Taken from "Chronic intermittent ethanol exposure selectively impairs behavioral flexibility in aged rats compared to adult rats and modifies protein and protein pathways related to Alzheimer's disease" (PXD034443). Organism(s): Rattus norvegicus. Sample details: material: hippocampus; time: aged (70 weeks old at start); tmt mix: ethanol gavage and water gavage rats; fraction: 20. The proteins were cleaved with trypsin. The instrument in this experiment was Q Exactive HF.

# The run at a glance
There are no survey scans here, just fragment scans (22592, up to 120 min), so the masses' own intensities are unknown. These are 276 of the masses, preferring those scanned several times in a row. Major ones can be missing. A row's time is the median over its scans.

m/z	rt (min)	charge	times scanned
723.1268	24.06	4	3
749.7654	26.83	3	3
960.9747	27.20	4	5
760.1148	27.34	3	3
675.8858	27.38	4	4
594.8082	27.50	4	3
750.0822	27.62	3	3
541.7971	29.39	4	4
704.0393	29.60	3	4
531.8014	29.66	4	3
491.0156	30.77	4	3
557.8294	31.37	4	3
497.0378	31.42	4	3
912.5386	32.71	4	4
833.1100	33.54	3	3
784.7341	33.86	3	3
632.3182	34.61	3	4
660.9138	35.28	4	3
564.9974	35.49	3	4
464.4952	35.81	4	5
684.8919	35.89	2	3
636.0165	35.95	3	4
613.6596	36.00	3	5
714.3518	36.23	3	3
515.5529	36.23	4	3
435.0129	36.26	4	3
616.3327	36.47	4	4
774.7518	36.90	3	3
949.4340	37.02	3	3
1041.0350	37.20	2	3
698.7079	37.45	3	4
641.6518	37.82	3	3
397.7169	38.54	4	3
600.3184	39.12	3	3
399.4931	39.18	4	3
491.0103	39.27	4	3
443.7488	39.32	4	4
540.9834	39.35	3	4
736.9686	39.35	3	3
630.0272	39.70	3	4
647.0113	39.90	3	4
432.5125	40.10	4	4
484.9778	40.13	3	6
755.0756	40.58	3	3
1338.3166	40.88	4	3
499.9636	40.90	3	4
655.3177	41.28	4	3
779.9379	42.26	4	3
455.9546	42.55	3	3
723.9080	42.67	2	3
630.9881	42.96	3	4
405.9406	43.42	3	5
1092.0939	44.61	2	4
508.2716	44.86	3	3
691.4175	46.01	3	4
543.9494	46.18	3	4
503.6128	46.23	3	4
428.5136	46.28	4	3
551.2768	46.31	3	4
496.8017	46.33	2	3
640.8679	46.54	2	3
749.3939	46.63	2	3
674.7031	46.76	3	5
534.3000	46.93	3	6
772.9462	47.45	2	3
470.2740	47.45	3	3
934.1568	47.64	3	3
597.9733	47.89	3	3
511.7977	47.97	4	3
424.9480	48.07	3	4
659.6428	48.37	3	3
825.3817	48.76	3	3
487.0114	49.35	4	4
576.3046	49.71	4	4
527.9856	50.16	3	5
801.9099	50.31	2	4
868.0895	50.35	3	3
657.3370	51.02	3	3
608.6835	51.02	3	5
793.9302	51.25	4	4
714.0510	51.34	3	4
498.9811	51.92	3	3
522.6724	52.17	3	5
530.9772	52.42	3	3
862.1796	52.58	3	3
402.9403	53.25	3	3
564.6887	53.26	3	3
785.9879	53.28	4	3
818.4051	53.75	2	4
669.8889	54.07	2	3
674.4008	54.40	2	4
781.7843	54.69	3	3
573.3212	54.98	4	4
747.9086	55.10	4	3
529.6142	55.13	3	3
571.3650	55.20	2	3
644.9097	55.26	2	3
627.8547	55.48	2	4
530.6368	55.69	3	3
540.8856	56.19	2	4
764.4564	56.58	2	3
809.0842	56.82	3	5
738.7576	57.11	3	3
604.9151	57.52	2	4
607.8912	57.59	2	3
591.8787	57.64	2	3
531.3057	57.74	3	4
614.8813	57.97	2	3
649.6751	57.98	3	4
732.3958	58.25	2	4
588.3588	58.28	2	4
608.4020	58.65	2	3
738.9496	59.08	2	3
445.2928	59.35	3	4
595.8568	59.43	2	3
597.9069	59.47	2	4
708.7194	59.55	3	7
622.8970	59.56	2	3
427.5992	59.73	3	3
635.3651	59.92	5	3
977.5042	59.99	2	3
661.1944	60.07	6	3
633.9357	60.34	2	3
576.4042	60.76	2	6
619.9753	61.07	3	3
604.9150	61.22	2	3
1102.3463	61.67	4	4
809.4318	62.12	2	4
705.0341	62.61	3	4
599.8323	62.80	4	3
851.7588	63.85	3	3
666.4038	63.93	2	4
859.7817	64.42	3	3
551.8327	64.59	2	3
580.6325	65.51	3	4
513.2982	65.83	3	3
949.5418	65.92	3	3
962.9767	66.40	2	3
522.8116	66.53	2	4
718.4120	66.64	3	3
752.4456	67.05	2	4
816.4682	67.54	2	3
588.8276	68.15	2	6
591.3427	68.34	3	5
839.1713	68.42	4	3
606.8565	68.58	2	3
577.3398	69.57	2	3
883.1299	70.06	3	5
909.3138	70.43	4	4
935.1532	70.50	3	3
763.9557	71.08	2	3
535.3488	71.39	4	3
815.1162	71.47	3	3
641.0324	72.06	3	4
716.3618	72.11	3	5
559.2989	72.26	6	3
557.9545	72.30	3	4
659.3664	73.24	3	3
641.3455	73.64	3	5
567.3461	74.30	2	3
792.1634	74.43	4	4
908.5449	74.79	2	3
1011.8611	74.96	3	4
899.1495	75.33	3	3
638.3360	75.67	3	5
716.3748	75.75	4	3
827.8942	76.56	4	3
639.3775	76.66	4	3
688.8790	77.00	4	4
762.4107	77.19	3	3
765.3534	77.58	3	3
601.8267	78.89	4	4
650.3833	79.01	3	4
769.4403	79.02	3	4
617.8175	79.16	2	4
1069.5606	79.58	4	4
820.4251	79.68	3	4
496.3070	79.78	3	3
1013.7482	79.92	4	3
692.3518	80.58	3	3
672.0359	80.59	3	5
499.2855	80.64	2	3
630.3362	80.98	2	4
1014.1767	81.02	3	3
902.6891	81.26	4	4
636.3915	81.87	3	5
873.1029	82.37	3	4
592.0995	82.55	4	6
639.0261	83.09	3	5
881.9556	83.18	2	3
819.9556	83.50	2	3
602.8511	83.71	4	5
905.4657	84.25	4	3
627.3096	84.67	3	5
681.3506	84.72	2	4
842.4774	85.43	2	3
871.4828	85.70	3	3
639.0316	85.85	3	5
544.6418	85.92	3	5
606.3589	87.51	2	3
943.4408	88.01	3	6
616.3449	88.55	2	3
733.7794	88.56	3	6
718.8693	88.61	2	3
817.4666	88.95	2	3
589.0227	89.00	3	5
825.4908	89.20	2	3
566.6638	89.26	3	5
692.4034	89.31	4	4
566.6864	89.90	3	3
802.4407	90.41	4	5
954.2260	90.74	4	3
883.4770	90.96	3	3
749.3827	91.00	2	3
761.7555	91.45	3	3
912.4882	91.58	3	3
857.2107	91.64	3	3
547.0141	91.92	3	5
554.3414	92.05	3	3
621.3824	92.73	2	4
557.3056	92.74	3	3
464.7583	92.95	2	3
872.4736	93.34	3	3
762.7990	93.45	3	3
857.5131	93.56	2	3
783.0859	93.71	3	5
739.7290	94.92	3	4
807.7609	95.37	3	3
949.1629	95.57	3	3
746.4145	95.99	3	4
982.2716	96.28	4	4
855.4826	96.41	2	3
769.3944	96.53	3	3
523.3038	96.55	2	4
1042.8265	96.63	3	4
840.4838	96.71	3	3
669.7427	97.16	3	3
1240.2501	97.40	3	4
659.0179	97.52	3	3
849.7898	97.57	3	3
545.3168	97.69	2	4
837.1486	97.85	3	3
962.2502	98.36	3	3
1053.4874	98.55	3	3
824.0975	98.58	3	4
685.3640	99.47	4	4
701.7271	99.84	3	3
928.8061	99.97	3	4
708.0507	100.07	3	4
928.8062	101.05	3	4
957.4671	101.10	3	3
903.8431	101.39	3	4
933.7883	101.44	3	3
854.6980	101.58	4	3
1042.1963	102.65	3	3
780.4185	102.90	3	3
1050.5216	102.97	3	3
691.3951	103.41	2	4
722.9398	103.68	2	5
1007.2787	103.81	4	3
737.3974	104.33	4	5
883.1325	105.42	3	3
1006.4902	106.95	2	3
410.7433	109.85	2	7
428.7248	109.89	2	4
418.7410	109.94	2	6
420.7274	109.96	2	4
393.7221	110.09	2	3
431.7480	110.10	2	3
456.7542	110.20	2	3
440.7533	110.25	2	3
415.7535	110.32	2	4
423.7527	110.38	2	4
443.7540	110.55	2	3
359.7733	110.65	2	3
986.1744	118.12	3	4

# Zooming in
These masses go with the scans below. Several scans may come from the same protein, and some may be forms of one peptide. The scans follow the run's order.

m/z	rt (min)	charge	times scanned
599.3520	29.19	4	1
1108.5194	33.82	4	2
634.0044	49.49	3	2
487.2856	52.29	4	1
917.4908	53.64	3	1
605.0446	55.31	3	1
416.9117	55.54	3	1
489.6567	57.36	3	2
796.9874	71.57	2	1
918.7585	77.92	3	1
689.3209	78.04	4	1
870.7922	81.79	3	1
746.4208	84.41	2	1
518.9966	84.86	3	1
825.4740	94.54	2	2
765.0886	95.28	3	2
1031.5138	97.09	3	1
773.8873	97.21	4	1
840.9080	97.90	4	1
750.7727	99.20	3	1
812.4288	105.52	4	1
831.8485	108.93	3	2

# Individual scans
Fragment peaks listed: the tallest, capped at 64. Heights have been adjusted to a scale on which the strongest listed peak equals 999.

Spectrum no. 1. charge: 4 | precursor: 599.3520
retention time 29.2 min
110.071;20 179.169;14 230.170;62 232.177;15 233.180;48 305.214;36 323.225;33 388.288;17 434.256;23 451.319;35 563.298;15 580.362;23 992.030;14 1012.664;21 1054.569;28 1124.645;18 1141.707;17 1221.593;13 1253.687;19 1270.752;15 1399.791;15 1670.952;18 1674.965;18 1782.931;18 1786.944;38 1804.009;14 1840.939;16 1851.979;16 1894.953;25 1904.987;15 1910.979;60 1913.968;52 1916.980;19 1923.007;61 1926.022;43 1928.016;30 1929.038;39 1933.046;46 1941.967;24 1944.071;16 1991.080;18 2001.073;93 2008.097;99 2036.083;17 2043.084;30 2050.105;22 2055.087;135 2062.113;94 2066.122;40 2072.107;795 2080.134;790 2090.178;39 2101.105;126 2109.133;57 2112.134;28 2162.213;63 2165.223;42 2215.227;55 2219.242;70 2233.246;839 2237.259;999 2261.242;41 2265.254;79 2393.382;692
Likeliest peptide: [TMTpro]-EEK[TMTpro]EEEK[TMTpro]EK[TMTpro]
Certainty: good, 90%
Not ruled out: none in contention
Source protein: Heat shock protein HSP 90-alpha (Hsp90aa1, P82995)
Fragment matches:
- cleaved tag, 305.214
- y_1+, 451.319
- y_2+, 580.362
- b_1+, 434.256
- y_3+, 1012.664
- b_5+, 1253.687
- b_4+, 1124.645
- y_4+, 1141.707
- b_8+, 1944.071
- b_2+, 563.298
- y_5+, 1270.752
- y_6+, 1399.791

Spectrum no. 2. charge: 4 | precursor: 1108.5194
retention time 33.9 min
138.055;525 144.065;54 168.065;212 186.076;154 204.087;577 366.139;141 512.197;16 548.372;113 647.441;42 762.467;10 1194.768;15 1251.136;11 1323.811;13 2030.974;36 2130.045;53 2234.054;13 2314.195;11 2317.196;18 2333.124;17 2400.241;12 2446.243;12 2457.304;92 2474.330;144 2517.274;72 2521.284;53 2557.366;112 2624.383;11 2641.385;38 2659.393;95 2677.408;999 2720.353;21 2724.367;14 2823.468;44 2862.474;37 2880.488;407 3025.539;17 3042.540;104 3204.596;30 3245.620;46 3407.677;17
Likeliest peptide: unknown

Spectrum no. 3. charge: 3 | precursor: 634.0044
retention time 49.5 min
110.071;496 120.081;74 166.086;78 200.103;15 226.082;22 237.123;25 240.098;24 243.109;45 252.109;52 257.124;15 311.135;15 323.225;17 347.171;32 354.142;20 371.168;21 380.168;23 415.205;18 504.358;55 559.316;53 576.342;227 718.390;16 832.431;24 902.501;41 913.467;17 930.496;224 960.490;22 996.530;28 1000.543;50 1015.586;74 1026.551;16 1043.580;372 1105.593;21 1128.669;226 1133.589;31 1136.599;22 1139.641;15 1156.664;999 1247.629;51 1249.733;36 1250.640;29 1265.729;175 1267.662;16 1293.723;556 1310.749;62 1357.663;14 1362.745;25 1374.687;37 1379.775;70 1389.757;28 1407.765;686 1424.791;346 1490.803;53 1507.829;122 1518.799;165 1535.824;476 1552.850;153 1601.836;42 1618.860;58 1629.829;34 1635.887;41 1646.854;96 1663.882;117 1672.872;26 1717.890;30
Likeliest peptide: [TMTpro]-RDPQELLHNQQAF
Certainty: firm, 99%
Not ruled out: none in contention
Source protein: Centrosomal protein 170B (Cep170b, D4A1G8)
Fragment matches:
- b_7+, 1156.664
- b_9+, 1407.765
- b_8+, 1293.723
- imm H, 110.071
- b_10+, 1535.824
- b_6+, 1043.580
- b_2+, 576.342
- a_7+, 1128.669
- b_5+, 930.496
- a_8+, 1265.729
- b_10-NH3+, 1518.799
- a_10+, 1507.829
- b_11+, 1663.882
- b_11-NH3+, 1646.854
- y_1+, 166.086
- imm F, 120.081
- a_6+, 1015.586
- a_9+, 1379.775
- b_2-NH3+, 559.316
- internal HN, 252.109
- internal NQ, 243.109
- a_5+, 902.501
- a_11+, 1635.887
- y_3-H2O+, 347.171
- b_12-NH3+, 1717.890
- b_9-H2O+, 1389.757
- y_2+, 237.123
- internal HNQ, 380.168
- internal NQQ, 371.168
- b_5-NH3+, 913.467
- internal PQELLH, 718.390
- b_6-NH3+, 1026.551
- internal QQ, 257.124
- internal QA, 200.103
- b_7-NH3+, 1139.641

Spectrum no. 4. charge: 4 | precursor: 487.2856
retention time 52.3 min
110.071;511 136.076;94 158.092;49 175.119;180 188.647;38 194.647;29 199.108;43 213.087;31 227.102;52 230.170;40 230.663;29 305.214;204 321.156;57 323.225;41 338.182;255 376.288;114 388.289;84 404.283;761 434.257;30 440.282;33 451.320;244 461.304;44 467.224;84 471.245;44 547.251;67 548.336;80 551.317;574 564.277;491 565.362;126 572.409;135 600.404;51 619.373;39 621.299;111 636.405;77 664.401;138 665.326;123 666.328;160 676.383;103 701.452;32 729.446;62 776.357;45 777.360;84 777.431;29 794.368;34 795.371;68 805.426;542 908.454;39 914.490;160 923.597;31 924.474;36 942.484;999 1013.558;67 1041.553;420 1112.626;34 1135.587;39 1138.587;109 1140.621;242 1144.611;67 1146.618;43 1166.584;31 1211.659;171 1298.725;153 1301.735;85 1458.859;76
Likeliest peptide: [TMTpro]-ELEEHVVAVANK[TMTpro]
Certainty: firm, 99%
Not ruled out: none in contention
Source protein: Trafficking protein particle complex subunit 8 (Trappc8, F1M9W9)
Fragment matches:
- b_5+, 942.484
- b_4+, 805.426
- imm H, 110.071
- b_6+, 1041.553
- y_1+, 451.320
- b_7+, 1140.621
- cleaved tag, 305.214
- b_8+, 1211.659
- a_5+, 914.490
- y_2+, 565.362
- b_3+, 676.383
- y_2-NH3+, 548.336
- y_3+, 636.405
- a_6+, 1013.558
- y_3-NH3+, 619.373
- b_5-H2O+, 924.474
- a_7+, 1112.626
- b_1+, 434.257
- a_4+, 777.431

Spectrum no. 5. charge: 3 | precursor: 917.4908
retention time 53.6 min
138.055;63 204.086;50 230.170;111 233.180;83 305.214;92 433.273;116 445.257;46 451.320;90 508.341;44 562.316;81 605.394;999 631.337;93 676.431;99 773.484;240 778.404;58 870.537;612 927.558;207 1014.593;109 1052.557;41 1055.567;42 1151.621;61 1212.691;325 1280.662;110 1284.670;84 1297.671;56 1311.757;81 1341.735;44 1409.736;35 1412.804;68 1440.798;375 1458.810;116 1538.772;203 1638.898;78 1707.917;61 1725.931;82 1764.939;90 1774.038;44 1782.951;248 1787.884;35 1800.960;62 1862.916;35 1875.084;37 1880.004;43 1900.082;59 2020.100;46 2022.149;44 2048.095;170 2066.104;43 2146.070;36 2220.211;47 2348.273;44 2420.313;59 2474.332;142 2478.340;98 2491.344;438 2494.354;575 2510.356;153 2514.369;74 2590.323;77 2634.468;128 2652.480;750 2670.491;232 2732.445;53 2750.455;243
Likeliest peptide: [TMTpro]-QES[Phospho]FTK[TMTpro]EPTSGPPAPGK[TMTpro]
Certainty: firm, 98%
Not ruled out: none in contention
Source protein: Centrosomal protein 170B (Cep170b, D4A1G8)
Fragment matches:
- y_3+, 605.394
- y_6+, 870.537
- b_7-H3PO4+, 1440.798
- y_10+, 1212.691
- b_11-H3PO4+, 1782.951
- p+, 2750.455
- y_5+, 773.484
- y_7+, 927.558
- b_7+, 1538.772
- b_14-H3PO4+, 2048.095
- b_1+, 433.273
- y_8+, 1014.593
- y_4+, 676.431
- b_3-H3PO4+, 631.337
- cleaved tag, 305.214
- y_1+, 451.320
- b_10-H3PO4+, 1725.931
- b_2+, 562.316
- b_6-H3PO4+, 1311.757
- b_9-H3PO4+, 1638.898
- b_4-H3PO4+, 778.404
- y_16-H3PO4+, 2220.211
- y_2+, 508.341
- y_12+, 1774.038
- y_11+, 1341.735
- y_14+, 2022.149
- b_12-H3PO4+, 1880.004
- y_13+, 1875.084
- b_14+, 2146.070
- b_6+, 1409.736
- b_11-H2O+, 1862.916

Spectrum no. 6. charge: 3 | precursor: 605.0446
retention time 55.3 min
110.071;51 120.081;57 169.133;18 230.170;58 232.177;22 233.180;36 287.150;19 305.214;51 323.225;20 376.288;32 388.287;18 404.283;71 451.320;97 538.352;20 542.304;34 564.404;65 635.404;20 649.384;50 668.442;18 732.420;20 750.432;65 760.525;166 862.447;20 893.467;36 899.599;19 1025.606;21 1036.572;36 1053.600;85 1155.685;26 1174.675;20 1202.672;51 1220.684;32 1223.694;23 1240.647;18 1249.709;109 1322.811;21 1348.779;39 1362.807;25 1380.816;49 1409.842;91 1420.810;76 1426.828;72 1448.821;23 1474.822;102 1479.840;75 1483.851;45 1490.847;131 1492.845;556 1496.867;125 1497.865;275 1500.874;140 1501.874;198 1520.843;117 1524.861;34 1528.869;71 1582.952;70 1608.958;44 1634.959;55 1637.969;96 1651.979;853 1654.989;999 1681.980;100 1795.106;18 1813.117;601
Likeliest peptide: [TMTpro]-VSSATFRPVIK[TMTpro]
Certainty: firm, 99%
Not ruled out: none in contention
Source protein: Centrosomal protein 170B (Cep170b, D4A1G8)
Fragment matches:
- p+, 1813.117
- y_4+, 760.525
- y_1+, 451.320
- y_10+, 1409.842
- b_7+, 1053.600
- b_1+, 404.283
- b_5+, 750.432
- y_2+, 564.404
- imm F, 120.081
- cleaved tag, 305.214
- b_4+, 649.384
- b_7-NH3+, 1036.572
- a_1+, 376.288
- b_10+, 1362.807
- y_9+, 1322.811
- a_7+, 1025.606
- b_5-H2O+, 732.420
- y_5-NH3+, 899.599

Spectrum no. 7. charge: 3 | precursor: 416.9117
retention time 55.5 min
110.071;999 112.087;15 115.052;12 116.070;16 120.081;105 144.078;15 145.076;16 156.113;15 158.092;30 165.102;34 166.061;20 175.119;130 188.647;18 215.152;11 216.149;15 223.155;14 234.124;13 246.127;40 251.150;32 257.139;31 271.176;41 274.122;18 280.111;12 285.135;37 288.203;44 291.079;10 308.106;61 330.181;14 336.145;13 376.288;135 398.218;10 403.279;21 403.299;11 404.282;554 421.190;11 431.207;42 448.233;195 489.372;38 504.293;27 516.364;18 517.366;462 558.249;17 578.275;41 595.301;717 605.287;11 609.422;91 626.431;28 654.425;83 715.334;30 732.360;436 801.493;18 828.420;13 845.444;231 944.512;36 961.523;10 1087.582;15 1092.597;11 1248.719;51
Likeliest peptide: [TMTpro]-VLHFC[Carbamidomethyl]LR
Certainty: firm, 99%
Not ruled out: none in contention
Source protein: Myotubularin-related protein 12 (Mtmr12, Q5FVM6)
Fragment matches:
- imm H, 110.071
- y_4+, 595.301
- b_1+, 404.282
- b_2+, 517.366
- y_5+, 732.360
- y_6+, 845.444
- y_3+, 448.233
- a_1+, 376.288
- y_1+, 175.119
- imm F, 120.081
- b_3+, 654.425
- internal FC[Carbamidomethyl], 308.106
- p+, 1248.719
- y_2+, 288.203
- y_3-NH3+, 431.207
- y_4-NH3+, 578.275
- y_2-NH3+, 271.176
- internal C[Carbamidomethyl]L-CO, 246.127
- a_2+, 489.372
- internal HF, 285.135
- internal LH, 251.150
- internal HF-CO, 257.139
- y_5-NH3+, 715.334
- y_1-NH3+, 158.092
- a_3+, 626.431
- b_4+, 801.493
- internal C[Carbamidomethyl]L, 274.122
- internal LHFC[Carbamidomethyl], 558.249
- imm R-NH3, 112.087
- internal LH-CO, 223.155
- y_6-NH3+, 828.420
- internal FC[Carbamidomethyl]-CO, 280.111
- internal FC[Carbamidomethyl]L, 421.190
- internal LHF, 398.218
- b_5+, 961.523

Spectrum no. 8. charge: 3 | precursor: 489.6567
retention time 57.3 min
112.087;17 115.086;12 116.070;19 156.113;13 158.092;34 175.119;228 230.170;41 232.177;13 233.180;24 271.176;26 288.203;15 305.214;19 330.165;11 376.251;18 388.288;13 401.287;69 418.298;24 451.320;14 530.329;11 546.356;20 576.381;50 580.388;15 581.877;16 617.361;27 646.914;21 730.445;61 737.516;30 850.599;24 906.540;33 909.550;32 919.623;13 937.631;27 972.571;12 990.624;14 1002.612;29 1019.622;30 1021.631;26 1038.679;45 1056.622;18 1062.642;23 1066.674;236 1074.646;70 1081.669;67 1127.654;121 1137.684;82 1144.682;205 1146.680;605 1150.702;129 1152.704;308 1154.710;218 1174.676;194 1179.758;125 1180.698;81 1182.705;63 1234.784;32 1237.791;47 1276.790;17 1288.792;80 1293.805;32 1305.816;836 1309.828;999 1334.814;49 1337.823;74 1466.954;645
Likeliest peptide: [TMTpro]-K[TMTpro]LSELLR
Certainty: good, 85%
Not ruled out: none in contention
Source protein: Heat shock protein HSP 90-alpha (Hsp90aa1, P82995)
Fragment matches:
- p+, 1466.954
- b_4+, 1066.674
- y_1+, 175.119
- b_5+, 1179.758
- y_3+, 401.287
- y_6+, 730.445
- a_4+, 1038.679
- y_1-NH3+, 158.092
- b_1+, 737.516
- b_3+, 937.631
- y_5+, 617.361
- y_2-NH3+, 271.176
- b_2+, 850.599
- cleaved tag, 305.214
- imm R-NH3, 112.087
- y_2+, 288.203
- b_3-H2O+, 919.623
- y_4+, 530.329

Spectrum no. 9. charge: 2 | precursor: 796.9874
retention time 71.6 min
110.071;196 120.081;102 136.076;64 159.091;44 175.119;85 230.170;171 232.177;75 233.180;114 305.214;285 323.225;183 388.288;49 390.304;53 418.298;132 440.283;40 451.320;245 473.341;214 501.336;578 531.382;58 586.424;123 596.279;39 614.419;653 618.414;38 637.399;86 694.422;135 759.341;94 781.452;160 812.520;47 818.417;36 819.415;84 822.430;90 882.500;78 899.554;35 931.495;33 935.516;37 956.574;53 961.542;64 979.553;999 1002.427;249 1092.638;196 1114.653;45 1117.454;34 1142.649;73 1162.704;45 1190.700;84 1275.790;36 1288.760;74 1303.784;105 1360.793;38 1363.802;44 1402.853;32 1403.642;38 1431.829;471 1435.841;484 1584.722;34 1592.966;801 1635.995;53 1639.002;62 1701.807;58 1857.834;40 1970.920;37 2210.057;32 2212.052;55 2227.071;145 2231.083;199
Likeliest peptide: [TMTpro]-PVLPTSGWK[TMTpro]
Certainty: firm, 99%
Not ruled out: none in contention
Source protein: Myotubularin-related protein 12 (Mtmr12, Q5FVM6)
Fragment matches:
- y_6+, 979.553
- p+, 1592.966
- b_3+, 614.419
- b_2+, 501.336
- cleaved tag, 305.214
- y_1+, 451.320
- a_2+, 473.341
- y_7+, 1092.638
- y_4+, 781.452
- y_3+, 694.422
- a_3+, 586.424
- y_2+, 637.399
- y_5+, 882.500
- b_8+, 1142.649
- y_6-H2O+, 961.542
- b_7+, 956.574
- b_5+, 812.520
- a_8+, 1114.653
- imm W, 159.091
- b_6+, 899.554

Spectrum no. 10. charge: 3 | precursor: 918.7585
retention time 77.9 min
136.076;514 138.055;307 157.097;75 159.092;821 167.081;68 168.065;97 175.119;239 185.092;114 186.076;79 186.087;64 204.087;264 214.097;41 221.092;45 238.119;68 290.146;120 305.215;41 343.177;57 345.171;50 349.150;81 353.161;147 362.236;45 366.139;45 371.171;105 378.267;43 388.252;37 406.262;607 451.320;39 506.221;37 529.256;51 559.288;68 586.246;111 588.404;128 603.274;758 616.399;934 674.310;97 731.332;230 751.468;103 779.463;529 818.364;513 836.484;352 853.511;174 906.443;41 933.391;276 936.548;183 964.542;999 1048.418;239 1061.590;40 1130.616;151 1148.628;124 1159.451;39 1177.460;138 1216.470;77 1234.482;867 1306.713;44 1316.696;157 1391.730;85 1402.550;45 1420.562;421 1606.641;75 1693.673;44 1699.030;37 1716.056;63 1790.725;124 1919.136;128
Likeliest peptide: [TMTpro]-TPLYGQPSWWGEDDSGAPSEDR
Certainty: firm, 99%
Not ruled out: none in contention
Source protein: Centrosomal protein 170B (Cep170b, D4A1G8)
Fragment matches:
- b_6+, 964.542
- b_3+, 616.399
- y_12+, 1234.482
- imm W, 159.092
- y_5+, 603.274
- b_1+, 406.262
- b_4+, 779.463
- imm Y, 136.076
- y_8+, 818.364
- y_13+, 1420.562
- b_5+, 836.484
- y_9+, 933.391
- y_1+, 175.119
- y_10+, 1048.418
- y_7+, 731.332
- a_6+, 936.548
- b_9-H2O+, 1316.696
- b_8-H2O+, 1130.616
- internal PSW-H2O, 353.161
- y_11+, 1177.460
- a_3+, 588.404
- b_8+, 1148.628
- y_16+, 1790.725
- y_2+, 290.146
- internal PS, 185.092
- y_5-NH3+, 586.246
- internal PSW, 371.171
- a_4+, 751.468
- y_6+, 674.310
- internal YGQ, 349.150
- y_12-H2O+, 1216.470
- internal PS-CO, 157.097
- y_14+, 1606.641
- internal PS-H2O, 167.081
- internal PLYGQ, 559.288
- internal GQ, 186.087
- y_13-H2O+, 1402.550
- internal YG, 221.092
- y_15+, 1693.673
- a_1+, 378.267
- cleaved tag, 305.215
- b_7+, 1061.590
- y_11-H2O+, 1159.451
- y_4+, 506.221

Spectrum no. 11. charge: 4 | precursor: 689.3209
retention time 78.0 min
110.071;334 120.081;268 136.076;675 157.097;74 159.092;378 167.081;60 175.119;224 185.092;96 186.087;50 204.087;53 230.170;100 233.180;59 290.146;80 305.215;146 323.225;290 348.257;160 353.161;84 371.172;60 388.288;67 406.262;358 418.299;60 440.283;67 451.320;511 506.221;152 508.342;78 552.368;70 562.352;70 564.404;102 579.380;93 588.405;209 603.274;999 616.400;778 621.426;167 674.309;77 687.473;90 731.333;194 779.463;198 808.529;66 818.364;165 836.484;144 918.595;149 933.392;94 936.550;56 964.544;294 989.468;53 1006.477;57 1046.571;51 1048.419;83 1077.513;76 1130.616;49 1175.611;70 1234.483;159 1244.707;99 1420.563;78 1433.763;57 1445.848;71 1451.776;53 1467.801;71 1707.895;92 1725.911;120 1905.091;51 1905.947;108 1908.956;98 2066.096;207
Same neutral mass as scan 10, in a different charge state and at about the same time. Recurring here: scan 10's y_5+, y_6+, y_7+, y_8+, y_9+, y_10+, y_12+ and y_13+.
Likeliest peptide: [TMTpro]-TPLYGQPSWWGEDDSGAPSEDR
Certainty: firm, 99%
Not ruled out: none in contention
Source protein: Centrosomal protein 170B (Cep170b, D4A1G8)
Fragment matches:
- y_5+, 603.274
- b_3+, 616.400
- imm Y, 136.076
- imm W, 159.092
- b_1+, 406.262
- b_6+, 964.544
- y_1+, 175.119
- a_3+, 588.405
- b_4+, 779.463
- y_7+, 731.333
- y_8+, 818.364
- y_12+, 1234.483
- y_4+, 506.221
- cleaved tag, 305.215
- b_5+, 836.484
- internal PS, 185.092
- y_9+, 933.392
- internal PSW-H2O, 353.161
- y_10+, 1048.419
- y_2+, 290.146
- y_13+, 1420.563
- y_6+, 674.309
- internal PS-CO, 157.097
- internal PSW, 371.172
- internal PS-H2O, 167.081
- a_6+, 936.550
- internal GQ, 186.087
- b_8-H2O+, 1130.616

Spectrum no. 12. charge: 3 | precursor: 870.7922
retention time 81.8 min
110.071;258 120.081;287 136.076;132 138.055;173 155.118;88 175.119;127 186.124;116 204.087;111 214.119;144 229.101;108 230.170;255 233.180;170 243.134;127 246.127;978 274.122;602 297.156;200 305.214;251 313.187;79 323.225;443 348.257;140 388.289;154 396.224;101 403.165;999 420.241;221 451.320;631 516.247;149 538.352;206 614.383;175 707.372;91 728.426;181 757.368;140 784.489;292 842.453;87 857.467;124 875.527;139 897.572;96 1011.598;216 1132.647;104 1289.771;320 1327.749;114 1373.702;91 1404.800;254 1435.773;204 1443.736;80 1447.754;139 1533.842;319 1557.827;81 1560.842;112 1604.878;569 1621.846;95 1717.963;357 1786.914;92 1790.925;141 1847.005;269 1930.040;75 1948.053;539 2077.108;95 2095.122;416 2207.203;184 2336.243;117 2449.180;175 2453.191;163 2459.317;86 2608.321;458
Likeliest peptide: C[Carbamidomethyl]LELFTELAEDK[TMTpro]ENYK[TMTpro]
Certainty: firm, 99%
Not ruled out: none in contention
Source protein: Heat shock protein HSP 90-alpha (Hsp90aa1, P82995)
Fragment matches:
- b_3+, 403.165
- a_2+, 246.127
- y_1+, 451.320
- b_2+, 274.122
- y_8+, 1604.878
- y_11+, 1948.053
- y_12+, 2095.122
- y_9+, 1717.963
- y_5+, 1289.771
- y_7+, 1533.842
- imm F, 120.081
- y_10+, 1847.005
- y_6+, 1404.800
- cleaved tag, 305.214
- y_3+, 728.426
- y_2+, 614.383
- b_4+, 516.247
- imm Y, 136.076
- internal LE, 243.134
- y_4+, 857.467
- y_12-H2O+, 2077.108
- y_11-H2O+, 1930.040

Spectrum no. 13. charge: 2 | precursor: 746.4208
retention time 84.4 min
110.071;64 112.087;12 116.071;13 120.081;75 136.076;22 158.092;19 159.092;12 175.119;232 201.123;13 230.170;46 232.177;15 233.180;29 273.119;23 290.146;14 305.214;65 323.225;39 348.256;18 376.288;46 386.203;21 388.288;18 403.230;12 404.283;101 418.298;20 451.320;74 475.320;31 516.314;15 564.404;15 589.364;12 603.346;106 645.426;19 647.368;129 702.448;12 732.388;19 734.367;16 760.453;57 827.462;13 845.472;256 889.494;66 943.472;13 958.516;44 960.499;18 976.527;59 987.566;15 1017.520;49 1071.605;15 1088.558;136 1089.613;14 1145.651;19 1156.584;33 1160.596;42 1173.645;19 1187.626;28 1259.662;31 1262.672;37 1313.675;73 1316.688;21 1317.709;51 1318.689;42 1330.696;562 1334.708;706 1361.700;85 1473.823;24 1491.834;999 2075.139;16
Likeliest peptide: [TMTpro]-VAGDIESLLDR
Certainty: firm, 99%
Not ruled out: none in contention
Source protein: Voltage-dependent calcium channel subunit alpha-2/delta-2 (Cacna2d2, Q8CFG6)
Fragment matches:
- p+, 1491.834
- y_7+, 845.472
- y_1+, 175.119
- y_10+, 1088.558
- b_4+, 647.368
- y_5+, 603.346
- b_1+, 404.283
- b_6+, 889.494
- cleaved tag, 305.214
- b_7+, 976.527
- b_5+, 760.453
- y_9+, 1017.520
- a_1+, 376.288
- b_7-H2O+, 958.516
- b_2+, 475.320
- y_2-NH3+, 273.119
- y_3-NH3+, 386.203
- y_1-NH3+, 158.092
- y_6+, 732.388
- y_8+, 960.499
- b_8-H2O+, 1071.605
- y_4+, 516.314
- y_2+, 290.146
- b_8+, 1089.613
- y_7-H2O+, 827.462
- y_8-NH3+, 943.472
- y_3+, 403.230
- imm R-NH3, 112.087

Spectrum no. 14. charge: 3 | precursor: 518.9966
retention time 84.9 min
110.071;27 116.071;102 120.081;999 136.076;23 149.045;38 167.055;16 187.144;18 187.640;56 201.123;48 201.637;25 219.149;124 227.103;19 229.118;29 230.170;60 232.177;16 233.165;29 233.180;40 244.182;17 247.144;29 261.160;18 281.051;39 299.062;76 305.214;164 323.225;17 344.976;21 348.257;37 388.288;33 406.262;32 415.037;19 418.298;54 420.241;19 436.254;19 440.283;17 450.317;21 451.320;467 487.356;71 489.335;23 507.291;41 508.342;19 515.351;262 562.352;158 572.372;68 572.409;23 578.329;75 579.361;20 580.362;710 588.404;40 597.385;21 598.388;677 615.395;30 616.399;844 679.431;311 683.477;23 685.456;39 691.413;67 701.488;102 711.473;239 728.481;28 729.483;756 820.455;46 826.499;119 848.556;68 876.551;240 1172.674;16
Likeliest peptide: [TMTpro]-PITLFVEK[TMTpro]
Certainty: firm, 98%
Not ruled out: none in contention
Source protein: Heat shock protein HSP 90-alpha (Hsp90aa1, P82995)
Fragment matches:
- imm F, 120.081
- b_3+, 616.399
- b_4+, 729.483
- y_2+, 580.362
- b_3-H2O+, 598.388
- y_1+, 451.320
- y_3+, 679.431
- b_2+, 515.351
- b_5+, 876.551
- b_4-H2O+, 711.473
- cleaved tag, 305.214
- y_2-H2O+, 562.352
- internal FV-CO, 219.149
- y_4+, 826.499
- a_4+, 701.488
- a_2+, 487.356
- a_5+, 848.556
- internal VE-CO, 201.123
- a_3+, 588.404
- internal VE, 229.118
- internal FV, 247.144
- internal LF-CO, 233.165
- internal LF, 261.160

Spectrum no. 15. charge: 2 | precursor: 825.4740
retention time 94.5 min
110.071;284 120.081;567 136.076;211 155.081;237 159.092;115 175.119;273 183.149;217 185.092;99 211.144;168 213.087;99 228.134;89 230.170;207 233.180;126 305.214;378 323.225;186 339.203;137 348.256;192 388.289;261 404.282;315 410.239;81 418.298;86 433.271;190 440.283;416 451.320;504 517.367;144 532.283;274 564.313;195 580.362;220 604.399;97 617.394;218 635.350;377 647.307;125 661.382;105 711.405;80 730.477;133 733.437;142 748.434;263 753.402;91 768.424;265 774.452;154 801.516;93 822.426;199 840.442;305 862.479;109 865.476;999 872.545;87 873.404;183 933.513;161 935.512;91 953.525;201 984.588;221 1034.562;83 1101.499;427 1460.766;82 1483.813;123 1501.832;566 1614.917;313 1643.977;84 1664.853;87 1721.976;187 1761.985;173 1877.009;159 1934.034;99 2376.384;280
Likeliest peptide: unidentified

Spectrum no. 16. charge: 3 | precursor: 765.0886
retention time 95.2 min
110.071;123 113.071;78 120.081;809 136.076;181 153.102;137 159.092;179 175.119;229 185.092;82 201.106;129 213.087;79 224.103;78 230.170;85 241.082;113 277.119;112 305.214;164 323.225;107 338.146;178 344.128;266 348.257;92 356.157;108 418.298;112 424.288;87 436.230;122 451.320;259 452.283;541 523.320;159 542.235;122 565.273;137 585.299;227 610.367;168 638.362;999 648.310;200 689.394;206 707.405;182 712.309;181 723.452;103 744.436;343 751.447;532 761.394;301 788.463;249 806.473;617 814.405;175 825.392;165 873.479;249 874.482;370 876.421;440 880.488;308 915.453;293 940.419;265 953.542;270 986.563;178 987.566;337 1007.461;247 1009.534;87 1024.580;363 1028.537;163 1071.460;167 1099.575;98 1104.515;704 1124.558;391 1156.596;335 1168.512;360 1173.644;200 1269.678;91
Likeliest peptide: [TMTpro]-AFPSVFAIGALTTQPESPR
Certainty: good, 95%
Not ruled out: none in contention
Source protein: Synaptic vesicle glycoprotein 2A (Sv2a, Q02563)
Fragment matches:
- imm F, 120.081
- b_5+, 806.473
- b_7+, 1024.580
- y_11+, 1156.596
- y_8+, 915.453
- b_6+, 953.542
- b_5-H2O+, 788.463
- y_1+, 175.119
- y_5+, 585.299
- b_4-H2O+, 689.394
- b_4+, 707.405
- y_7+, 814.405
- cleaved tag, 305.214
- y_9+, 1028.537
- b_2+, 523.320
- y_10+, 1099.575
- a_1+, 348.257
- y_12+, 1269.678

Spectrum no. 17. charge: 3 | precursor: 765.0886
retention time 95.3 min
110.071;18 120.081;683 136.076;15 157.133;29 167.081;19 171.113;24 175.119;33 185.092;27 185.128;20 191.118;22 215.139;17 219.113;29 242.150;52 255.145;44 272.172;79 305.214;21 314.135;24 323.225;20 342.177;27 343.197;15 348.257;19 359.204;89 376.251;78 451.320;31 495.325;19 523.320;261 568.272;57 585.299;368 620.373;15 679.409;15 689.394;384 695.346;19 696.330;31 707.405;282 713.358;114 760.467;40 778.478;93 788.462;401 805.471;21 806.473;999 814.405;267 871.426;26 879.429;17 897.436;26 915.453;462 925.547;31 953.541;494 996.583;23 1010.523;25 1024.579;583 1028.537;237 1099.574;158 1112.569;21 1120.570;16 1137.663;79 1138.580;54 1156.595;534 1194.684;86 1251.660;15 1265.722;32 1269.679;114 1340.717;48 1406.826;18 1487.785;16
Same precursor as scan 16 and at about the same time. Recurring here: scan 16's y_1+, y_5+, y_7+, y_8+, y_9+, y_10+, y_11+ and y_12+.
Likeliest peptide: [TMTpro]-AFPSVFAIGALTTQPESPR
Certainty: firm, 99%
Not ruled out: none in contention
Source protein: Synaptic vesicle glycoprotein 2A (Sv2a, Q02563)
Fragment matches:
- b_5+, 806.473
- imm F, 120.081
- b_7+, 1024.579
- y_11+, 1156.595
- b_6+, 953.541
- y_8+, 915.453
- b_5-H2O+, 788.462
- b_4-H2O+, 689.394
- y_5+, 585.299
- b_4+, 707.405
- y_7+, 814.405
- b_2+, 523.320
- y_9+, 1028.537
- y_10+, 1099.574
- y_6+, 713.358
- y_12+, 1269.679
- a_5+, 778.478
- y_3+, 359.204
- b_9+, 1194.684
- b_8+, 1137.663
- y_2+, 272.172
- b_1+, 376.251
- y_5-NH3+, 568.272
- y_11-H2O+, 1138.580
- internal AIG, 242.150
- y_13+, 1340.717
- y_2-NH3+, 255.145
- y_1+, 175.119
- b_10+, 1265.722
- y_6-NH3+, 696.330
- a_6+, 925.547
- internal AI-CO, 157.133
- internal FA, 219.113
- internal PS, 185.092
- y_3-NH3+, 342.177
- y_8-H2O+, 897.436
- y_9-H2O+, 1010.523
- internal PES, 314.135
- internal IG, 171.113
- a_7+, 996.583
- internal FA-CO, 191.118
- cleaved tag, 305.214
- internal AI, 185.128
- a_1+, 348.257
- internal PS-H2O, 167.081
- y_6-H2O+, 695.346
- a_2+, 495.325
- internal LT, 215.139
- y_14+, 1487.785
- b_3+, 620.373
- y_12-H2O+, 1251.660
- a_4+, 679.409
- internal GALT, 343.197

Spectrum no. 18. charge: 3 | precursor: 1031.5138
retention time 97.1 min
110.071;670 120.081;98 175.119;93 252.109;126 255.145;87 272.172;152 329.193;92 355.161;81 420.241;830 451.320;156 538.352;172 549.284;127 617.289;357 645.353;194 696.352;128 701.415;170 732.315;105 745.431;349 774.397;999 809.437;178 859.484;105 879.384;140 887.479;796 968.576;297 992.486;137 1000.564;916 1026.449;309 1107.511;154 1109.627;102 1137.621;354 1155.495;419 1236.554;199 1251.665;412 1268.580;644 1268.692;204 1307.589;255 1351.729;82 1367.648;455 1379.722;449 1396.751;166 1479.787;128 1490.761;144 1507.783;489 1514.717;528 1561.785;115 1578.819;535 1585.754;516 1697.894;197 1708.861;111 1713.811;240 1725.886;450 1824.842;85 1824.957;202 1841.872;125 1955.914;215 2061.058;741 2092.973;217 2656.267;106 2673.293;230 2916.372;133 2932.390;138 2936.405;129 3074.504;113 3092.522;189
Likeliest peptide: [TMTpro]-DPQELLHNQQAFVIEFFDEDTPR
Certainty: firm, 99%
Not ruled out: none in contention
Source protein: Centrosomal protein 170B (Cep170b, D4A1G8)
Fragment matches:
- b_4+, 774.397
- b_6+, 1000.564
- b_1+, 420.241
- b_5+, 887.479
- imm H, 110.071
- y_10+, 1268.580
- b_11+, 1578.819
- y_12+, 1514.717
- y_13+, 1585.754
- b_10+, 1507.783
- y_11+, 1367.648
- b_12+, 1725.886
- b_9+, 1379.722
- y_9+, 1155.495
- b_8+, 1251.665
- y_5+, 617.289
- b_7+, 1137.621
- y_8+, 1026.449
- y_14+, 1713.811
- y_22+, 2673.293
- y_17+, 2092.973
- y_16+, 1955.914
- b_13+, 1824.957
- a_12+, 1697.894
- b_3+, 645.353
- p+, 3092.522
- y_2+, 272.172
- b_10-NH3+, 1490.761
- y_7+, 879.384
- a_10+, 1479.787
- internal HN, 252.109
- y_15+, 1841.872
- b_11-NH3+, 1561.785
- b_12-NH3+, 1708.861
- y_22-NH3+, 2656.267
- y_6+, 732.315
- a_5+, 859.484
- a_7+, 1109.627
- imm F, 120.081
- y_1+, 175.119
- y_2-NH3+, 255.145
- y_15-NH3+, 1824.842
- a_9+, 1351.729
- internal PQE, 355.161

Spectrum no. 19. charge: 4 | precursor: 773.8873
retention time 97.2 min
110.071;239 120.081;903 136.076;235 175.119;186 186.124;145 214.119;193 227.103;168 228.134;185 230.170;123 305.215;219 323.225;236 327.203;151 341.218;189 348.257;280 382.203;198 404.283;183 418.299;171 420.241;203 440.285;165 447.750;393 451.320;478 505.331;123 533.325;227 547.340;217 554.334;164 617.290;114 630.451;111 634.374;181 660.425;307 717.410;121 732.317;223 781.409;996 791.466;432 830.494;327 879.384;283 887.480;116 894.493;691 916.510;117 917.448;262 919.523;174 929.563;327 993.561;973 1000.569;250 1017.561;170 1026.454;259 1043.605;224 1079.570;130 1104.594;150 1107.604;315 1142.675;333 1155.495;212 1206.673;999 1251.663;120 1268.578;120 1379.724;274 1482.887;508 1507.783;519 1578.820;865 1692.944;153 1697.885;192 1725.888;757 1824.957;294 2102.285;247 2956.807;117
Same neutral mass as scan 18, at another charge and at about the same time. The peaks in common include that scan's b_13+, y_1+, y_5+, y_6+, y_7+, y_8+, y_9+ and y_10+.
Likeliest peptide: [TMTpro]-DPQELLHNQQAFVIEFFDEDTPR
Certainty: firm, 99%
Not ruled out: none in contention
Source protein: Centrosomal protein 170B (Cep170b, D4A1G8)
Fragment matches:
- imm F, 120.081
- b_11+, 1578.820
- b_12+, 1725.888
- b_10+, 1507.783
- b_13+, 1824.957
- y_7+, 879.384
- b_9+, 1379.724
- y_8+, 1026.454
- b_6+, 1000.569
- imm H, 110.071
- y_6+, 732.317
- cleaved tag, 305.215
- y_9+, 1155.495
- b_1+, 420.241
- a_12+, 1697.885
- y_1+, 175.119
- b_8+, 1251.663
- y_10+, 1268.578
- b_5+, 887.480
- y_5+, 617.290

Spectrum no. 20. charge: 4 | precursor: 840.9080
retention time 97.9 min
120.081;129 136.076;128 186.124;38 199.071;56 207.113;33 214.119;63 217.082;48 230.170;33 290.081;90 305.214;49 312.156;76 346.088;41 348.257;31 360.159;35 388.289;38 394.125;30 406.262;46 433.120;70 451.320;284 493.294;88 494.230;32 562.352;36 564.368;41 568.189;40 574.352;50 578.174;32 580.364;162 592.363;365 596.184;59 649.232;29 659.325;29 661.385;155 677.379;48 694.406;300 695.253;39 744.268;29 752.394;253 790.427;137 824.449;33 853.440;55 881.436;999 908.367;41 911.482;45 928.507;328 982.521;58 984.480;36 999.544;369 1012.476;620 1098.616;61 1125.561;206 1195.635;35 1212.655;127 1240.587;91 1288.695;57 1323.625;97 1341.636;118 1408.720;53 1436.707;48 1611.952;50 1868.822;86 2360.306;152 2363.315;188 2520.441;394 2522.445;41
Likeliest peptide: [TMTpro]-TSVC[Carbamidomethyl]EMLDTLSDDDYVNVASFNEK[TMTpro]
Certainty: firm, 99%
Not ruled out: none in contention
Source protein: Voltage-dependent calcium channel subunit alpha-2/delta-2 (Cacna2d2, Q8CFG6)
Fragment matches:
- b_5+, 881.436
- b_6+, 1012.476
- y_6+, 999.544
- b_3+, 592.363
- y_5+, 928.507
- y_3+, 694.406
- y_1+, 451.320
- b_4+, 752.394
- b_7+, 1125.561
- y_2+, 580.364
- imm F, 120.081
- imm Y, 136.076
- y_8+, 1212.655
- b_9+, 1341.636
- b_9-H2O+, 1323.625
- b_8+, 1240.587
- internal C[Carbamidomethyl]E, 290.081
- b_2+, 493.294
- b_14-H2O+, 1868.822
- internal SDDD, 433.120
- internal VN, 214.119
- y_7+, 1098.616
- y_6-NH3+, 982.521
- internal DT-H2O, 199.071
- a_5+, 853.440
- b_3-H2O+, 574.352
- cleaved tag, 305.214
- b_10-H2O+, 1436.707
- internal DT, 217.082
- y_3-NH3+, 677.379
- b_1+, 406.262
- y_5-NH3+, 911.482
- internal DDD, 346.088
- a_3+, 564.368
- internal VN-CO, 186.124
- y_2-H2O+, 562.352
- a_6+, 984.480
- internal MLD, 360.159
- y_8-NH3+, 1195.635
- y_4-NH3+, 824.449
- internal DDY, 394.125

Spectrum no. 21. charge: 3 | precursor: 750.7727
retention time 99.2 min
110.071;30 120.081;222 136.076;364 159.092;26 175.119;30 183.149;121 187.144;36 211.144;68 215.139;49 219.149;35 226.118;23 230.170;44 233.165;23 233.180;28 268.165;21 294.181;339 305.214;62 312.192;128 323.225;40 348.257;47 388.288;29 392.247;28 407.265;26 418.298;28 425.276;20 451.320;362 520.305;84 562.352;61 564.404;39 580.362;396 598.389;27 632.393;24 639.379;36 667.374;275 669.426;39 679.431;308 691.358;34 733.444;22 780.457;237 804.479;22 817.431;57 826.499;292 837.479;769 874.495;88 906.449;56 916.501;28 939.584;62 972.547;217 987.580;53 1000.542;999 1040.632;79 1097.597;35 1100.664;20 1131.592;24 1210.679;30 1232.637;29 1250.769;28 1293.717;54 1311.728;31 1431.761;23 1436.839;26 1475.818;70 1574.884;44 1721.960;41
Against scan 14, this peptide measures about 695.33 Da heavier. The peaks in common include that scan's y_1+, y_2+, y_3+ and y_4+. Moved by the same mass: scan 14's b_2+ to 1210.679 (b_8+ here), b_3+ to 1311.728 (b_9+ here).
Likeliest peptide: [TMTpro]-SQFIGYPITLFVEK[TMTpro]
Certainty: firm, 99%
Not ruled out: none in contention
Source protein: Heat shock protein HSP 90-alpha (Hsp90aa1, P82995)
Fragment matches:
- b_6+, 1000.542
- b_5+, 837.479
- y_2+, 580.362
- imm Y, 136.076
- y_1+, 451.320
- internal PIT-H2O, 294.181
- y_3+, 679.431
- y_4+, 826.499
- b_3+, 667.374
- b_4+, 780.457
- imm F, 120.081
- a_6+, 972.547
- internal PIT, 312.192
- internal PI-CO, 183.149
- b_2+, 520.305
- y_6+, 1040.632
- internal PI, 211.144
- cleaved tag, 305.214
- y_5+, 939.584
- y_2-H2O+, 562.352
- b_9-H2O+, 1293.717
- internal IT, 215.139
- a_3+, 639.379
- internal IT-CO, 187.144
- b_7+, 1097.597
- b_9+, 1311.728
- b_8+, 1210.679
- b_1+, 392.247
- y_8+, 1250.769
- internal PITL, 425.276

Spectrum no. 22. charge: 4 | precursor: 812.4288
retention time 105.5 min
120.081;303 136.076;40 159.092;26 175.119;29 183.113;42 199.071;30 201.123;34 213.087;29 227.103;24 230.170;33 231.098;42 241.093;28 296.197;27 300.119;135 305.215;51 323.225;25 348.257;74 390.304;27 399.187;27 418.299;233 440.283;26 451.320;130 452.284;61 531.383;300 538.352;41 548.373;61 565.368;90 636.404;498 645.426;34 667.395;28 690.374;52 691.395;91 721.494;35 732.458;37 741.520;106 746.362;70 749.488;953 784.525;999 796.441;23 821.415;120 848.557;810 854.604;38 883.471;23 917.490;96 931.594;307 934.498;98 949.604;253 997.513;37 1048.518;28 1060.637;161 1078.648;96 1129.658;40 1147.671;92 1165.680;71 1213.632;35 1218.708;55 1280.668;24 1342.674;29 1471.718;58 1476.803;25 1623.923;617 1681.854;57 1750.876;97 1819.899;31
Likeliest peptide: [TMTpro]-VTGEPEMIGTEVISEFLINSEESK[TMTpro]
Certainty: good, 90%
Not ruled out: none in contention
Source protein: Trafficking protein particle complex subunit 8 (Trappc8, F1M9W9)
Fragment matches:
- imm F, 120.081
- y_1+, 451.320
- b_6+, 917.490
- b_4+, 691.395
- cleaved tag, 305.215
- y_2+, 538.352
- y_6+, 997.513
- y_3+, 667.395
- y_4+, 796.441
- y_5+, 883.471

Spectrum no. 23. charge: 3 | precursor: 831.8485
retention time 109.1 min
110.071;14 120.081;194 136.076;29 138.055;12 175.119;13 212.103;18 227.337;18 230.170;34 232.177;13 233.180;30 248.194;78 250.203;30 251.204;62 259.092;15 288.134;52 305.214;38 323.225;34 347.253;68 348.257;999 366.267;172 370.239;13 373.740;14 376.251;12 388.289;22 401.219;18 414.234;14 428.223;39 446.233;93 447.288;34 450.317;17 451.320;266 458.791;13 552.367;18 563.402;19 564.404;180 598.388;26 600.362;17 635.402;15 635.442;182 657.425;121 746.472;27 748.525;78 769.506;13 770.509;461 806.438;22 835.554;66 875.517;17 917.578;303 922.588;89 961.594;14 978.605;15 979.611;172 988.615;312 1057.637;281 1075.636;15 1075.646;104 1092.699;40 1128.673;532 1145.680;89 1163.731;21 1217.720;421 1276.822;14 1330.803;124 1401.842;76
Likeliest peptide: [TMTpro]-AAPILFASAALALGSSLALK[TMTpro]
Certainty: firm, 99%
Not ruled out: none in contention
Source protein: Synaptic vesicle glycoprotein 2A (Sv2a, Q02563)
Fragment matches:
- a_1+, 348.257
- b_9-H2O+, 1128.673
- b_5+, 770.509
- b_10+, 1217.720
- b_7+, 988.615
- b_6+, 917.578
- b_8-H2O+, 1057.637
- y_1+, 451.320
- imm F, 120.081
- y_3+, 635.442
- y_2+, 564.404
- y_7+, 979.611
- b_11+, 1330.803
- b_4+, 657.425
- b_8+, 1075.646
- y_6+, 922.588
- y_4+, 748.525
- b_12+, 1401.842
- y_5+, 835.554
- y_8+, 1092.699
- cleaved tag, 305.214
- b_2+, 447.288
- y_9+, 1163.731
- y_7-H2O+, 961.594
- y_10+, 1276.822
- b_1+, 376.251

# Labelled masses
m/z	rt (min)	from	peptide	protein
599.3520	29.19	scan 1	[TMTpro]-EEK[TMTpro]EEEK[TMTpro]EK[TMTpro]	Hsp90aa1
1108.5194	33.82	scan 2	unknown	-
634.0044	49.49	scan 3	[TMTpro]-RDPQELLHNQQAF	Cep170b
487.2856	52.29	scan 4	[TMTpro]-ELEEHVVAVANK[TMTpro]	Trappc8
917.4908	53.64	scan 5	[TMTpro]-QES[Phospho]FTK[TMTpro]EPTSGPPAPGK[TMTpro]	Cep170b
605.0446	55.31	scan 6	[TMTpro]-VSSATFRPVIK[TMTpro]	Cep170b
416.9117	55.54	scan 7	[TMTpro]-VLHFC[Carbamidomethyl]LR	Mtmr12
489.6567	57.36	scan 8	[TMTpro]-K[TMTpro]LSELLR	Hsp90aa1
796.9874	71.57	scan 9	[TMTpro]-PVLPTSGWK[TMTpro]	Mtmr12
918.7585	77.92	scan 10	[TMTpro]-TPLYGQPSWWGEDDSGAPSEDR	Cep170b
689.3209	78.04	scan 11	[TMTpro]-TPLYGQPSWWGEDDSGAPSEDR	Cep170b
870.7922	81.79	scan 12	C[Carbamidomethyl]LELFTELAEDK[TMTpro]ENYK[TMTpro]	Hsp90aa1
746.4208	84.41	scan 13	[TMTpro]-VAGDIESLLDR	Cacna2d2
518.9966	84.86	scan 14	[TMTpro]-PITLFVEK[TMTpro]	Hsp90aa1
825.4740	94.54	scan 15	unknown	-
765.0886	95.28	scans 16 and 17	[TMTpro]-AFPSVFAIGALTTQPESPR	Sv2a
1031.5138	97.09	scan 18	[TMTpro]-DPQELLHNQQAFVIEFFDEDTPR	Cep170b
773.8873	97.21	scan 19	[TMTpro]-DPQELLHNQQAFVIEFFDEDTPR	Cep170b
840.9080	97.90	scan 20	[TMTpro]-TSVC[Carbamidomethyl]EMLDTLSDDDYVNVASFNEK[TMTpro]	Cacna2d2
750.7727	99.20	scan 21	[TMTpro]-SQFIGYPITLFVEK[TMTpro]	Hsp90aa1
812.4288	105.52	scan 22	[TMTpro]-VTGEPEMIGTEVISEFLINSEESK[TMTpro]	Trappc8
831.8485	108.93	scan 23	[TMTpro]-AAPILFASAALALGSSLALK[TMTpro]	Sv2a

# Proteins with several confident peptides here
- Scans 1, 8, 12, 14 and 21: 5 peptides of Heat shock protein HSP 90-alpha (Hsp90aa1, P82995). These scans cover residues 211-224, 239-247, 421-436 and 459-465 of its 733 residues.
- Scans 3, 5, 6, 10, 11, 18 and 19: 5 peptides of Centrosomal protein 170B (Cep170b, D4A1G8). These scans cover residues 164-185, 392-415, 601-611 and 860-876 of its 1575 residues.
- Scans 4 and 22: 2 peptides of Trafficking protein particle complex subunit 8 (Trappc8, F1M9W9). These scans cover residues 719-730 and 802-825 of its 1440 residues.
- Scans 7 and 9: 2 peptides of Myotubularin-related protein 12 (Mtmr12, Q5FVM6). These scans cover residues 150-156 and 719-727 of its 748 residues.
- Scans 13 and 20: 2 peptides of Voltage-dependent calcium channel subunit alpha-2/delta-2 (Cacna2d2, Q8CFG6). These scans cover residues 122-132 and 315-338 of its 1157 residues.
- Scans 16, 17 and 23: 2 peptides of Synaptic vesicle glycoprotein 2A (Sv2a, Q02563). These scans cover residues 341-359 and 713-732 of its 742 residues.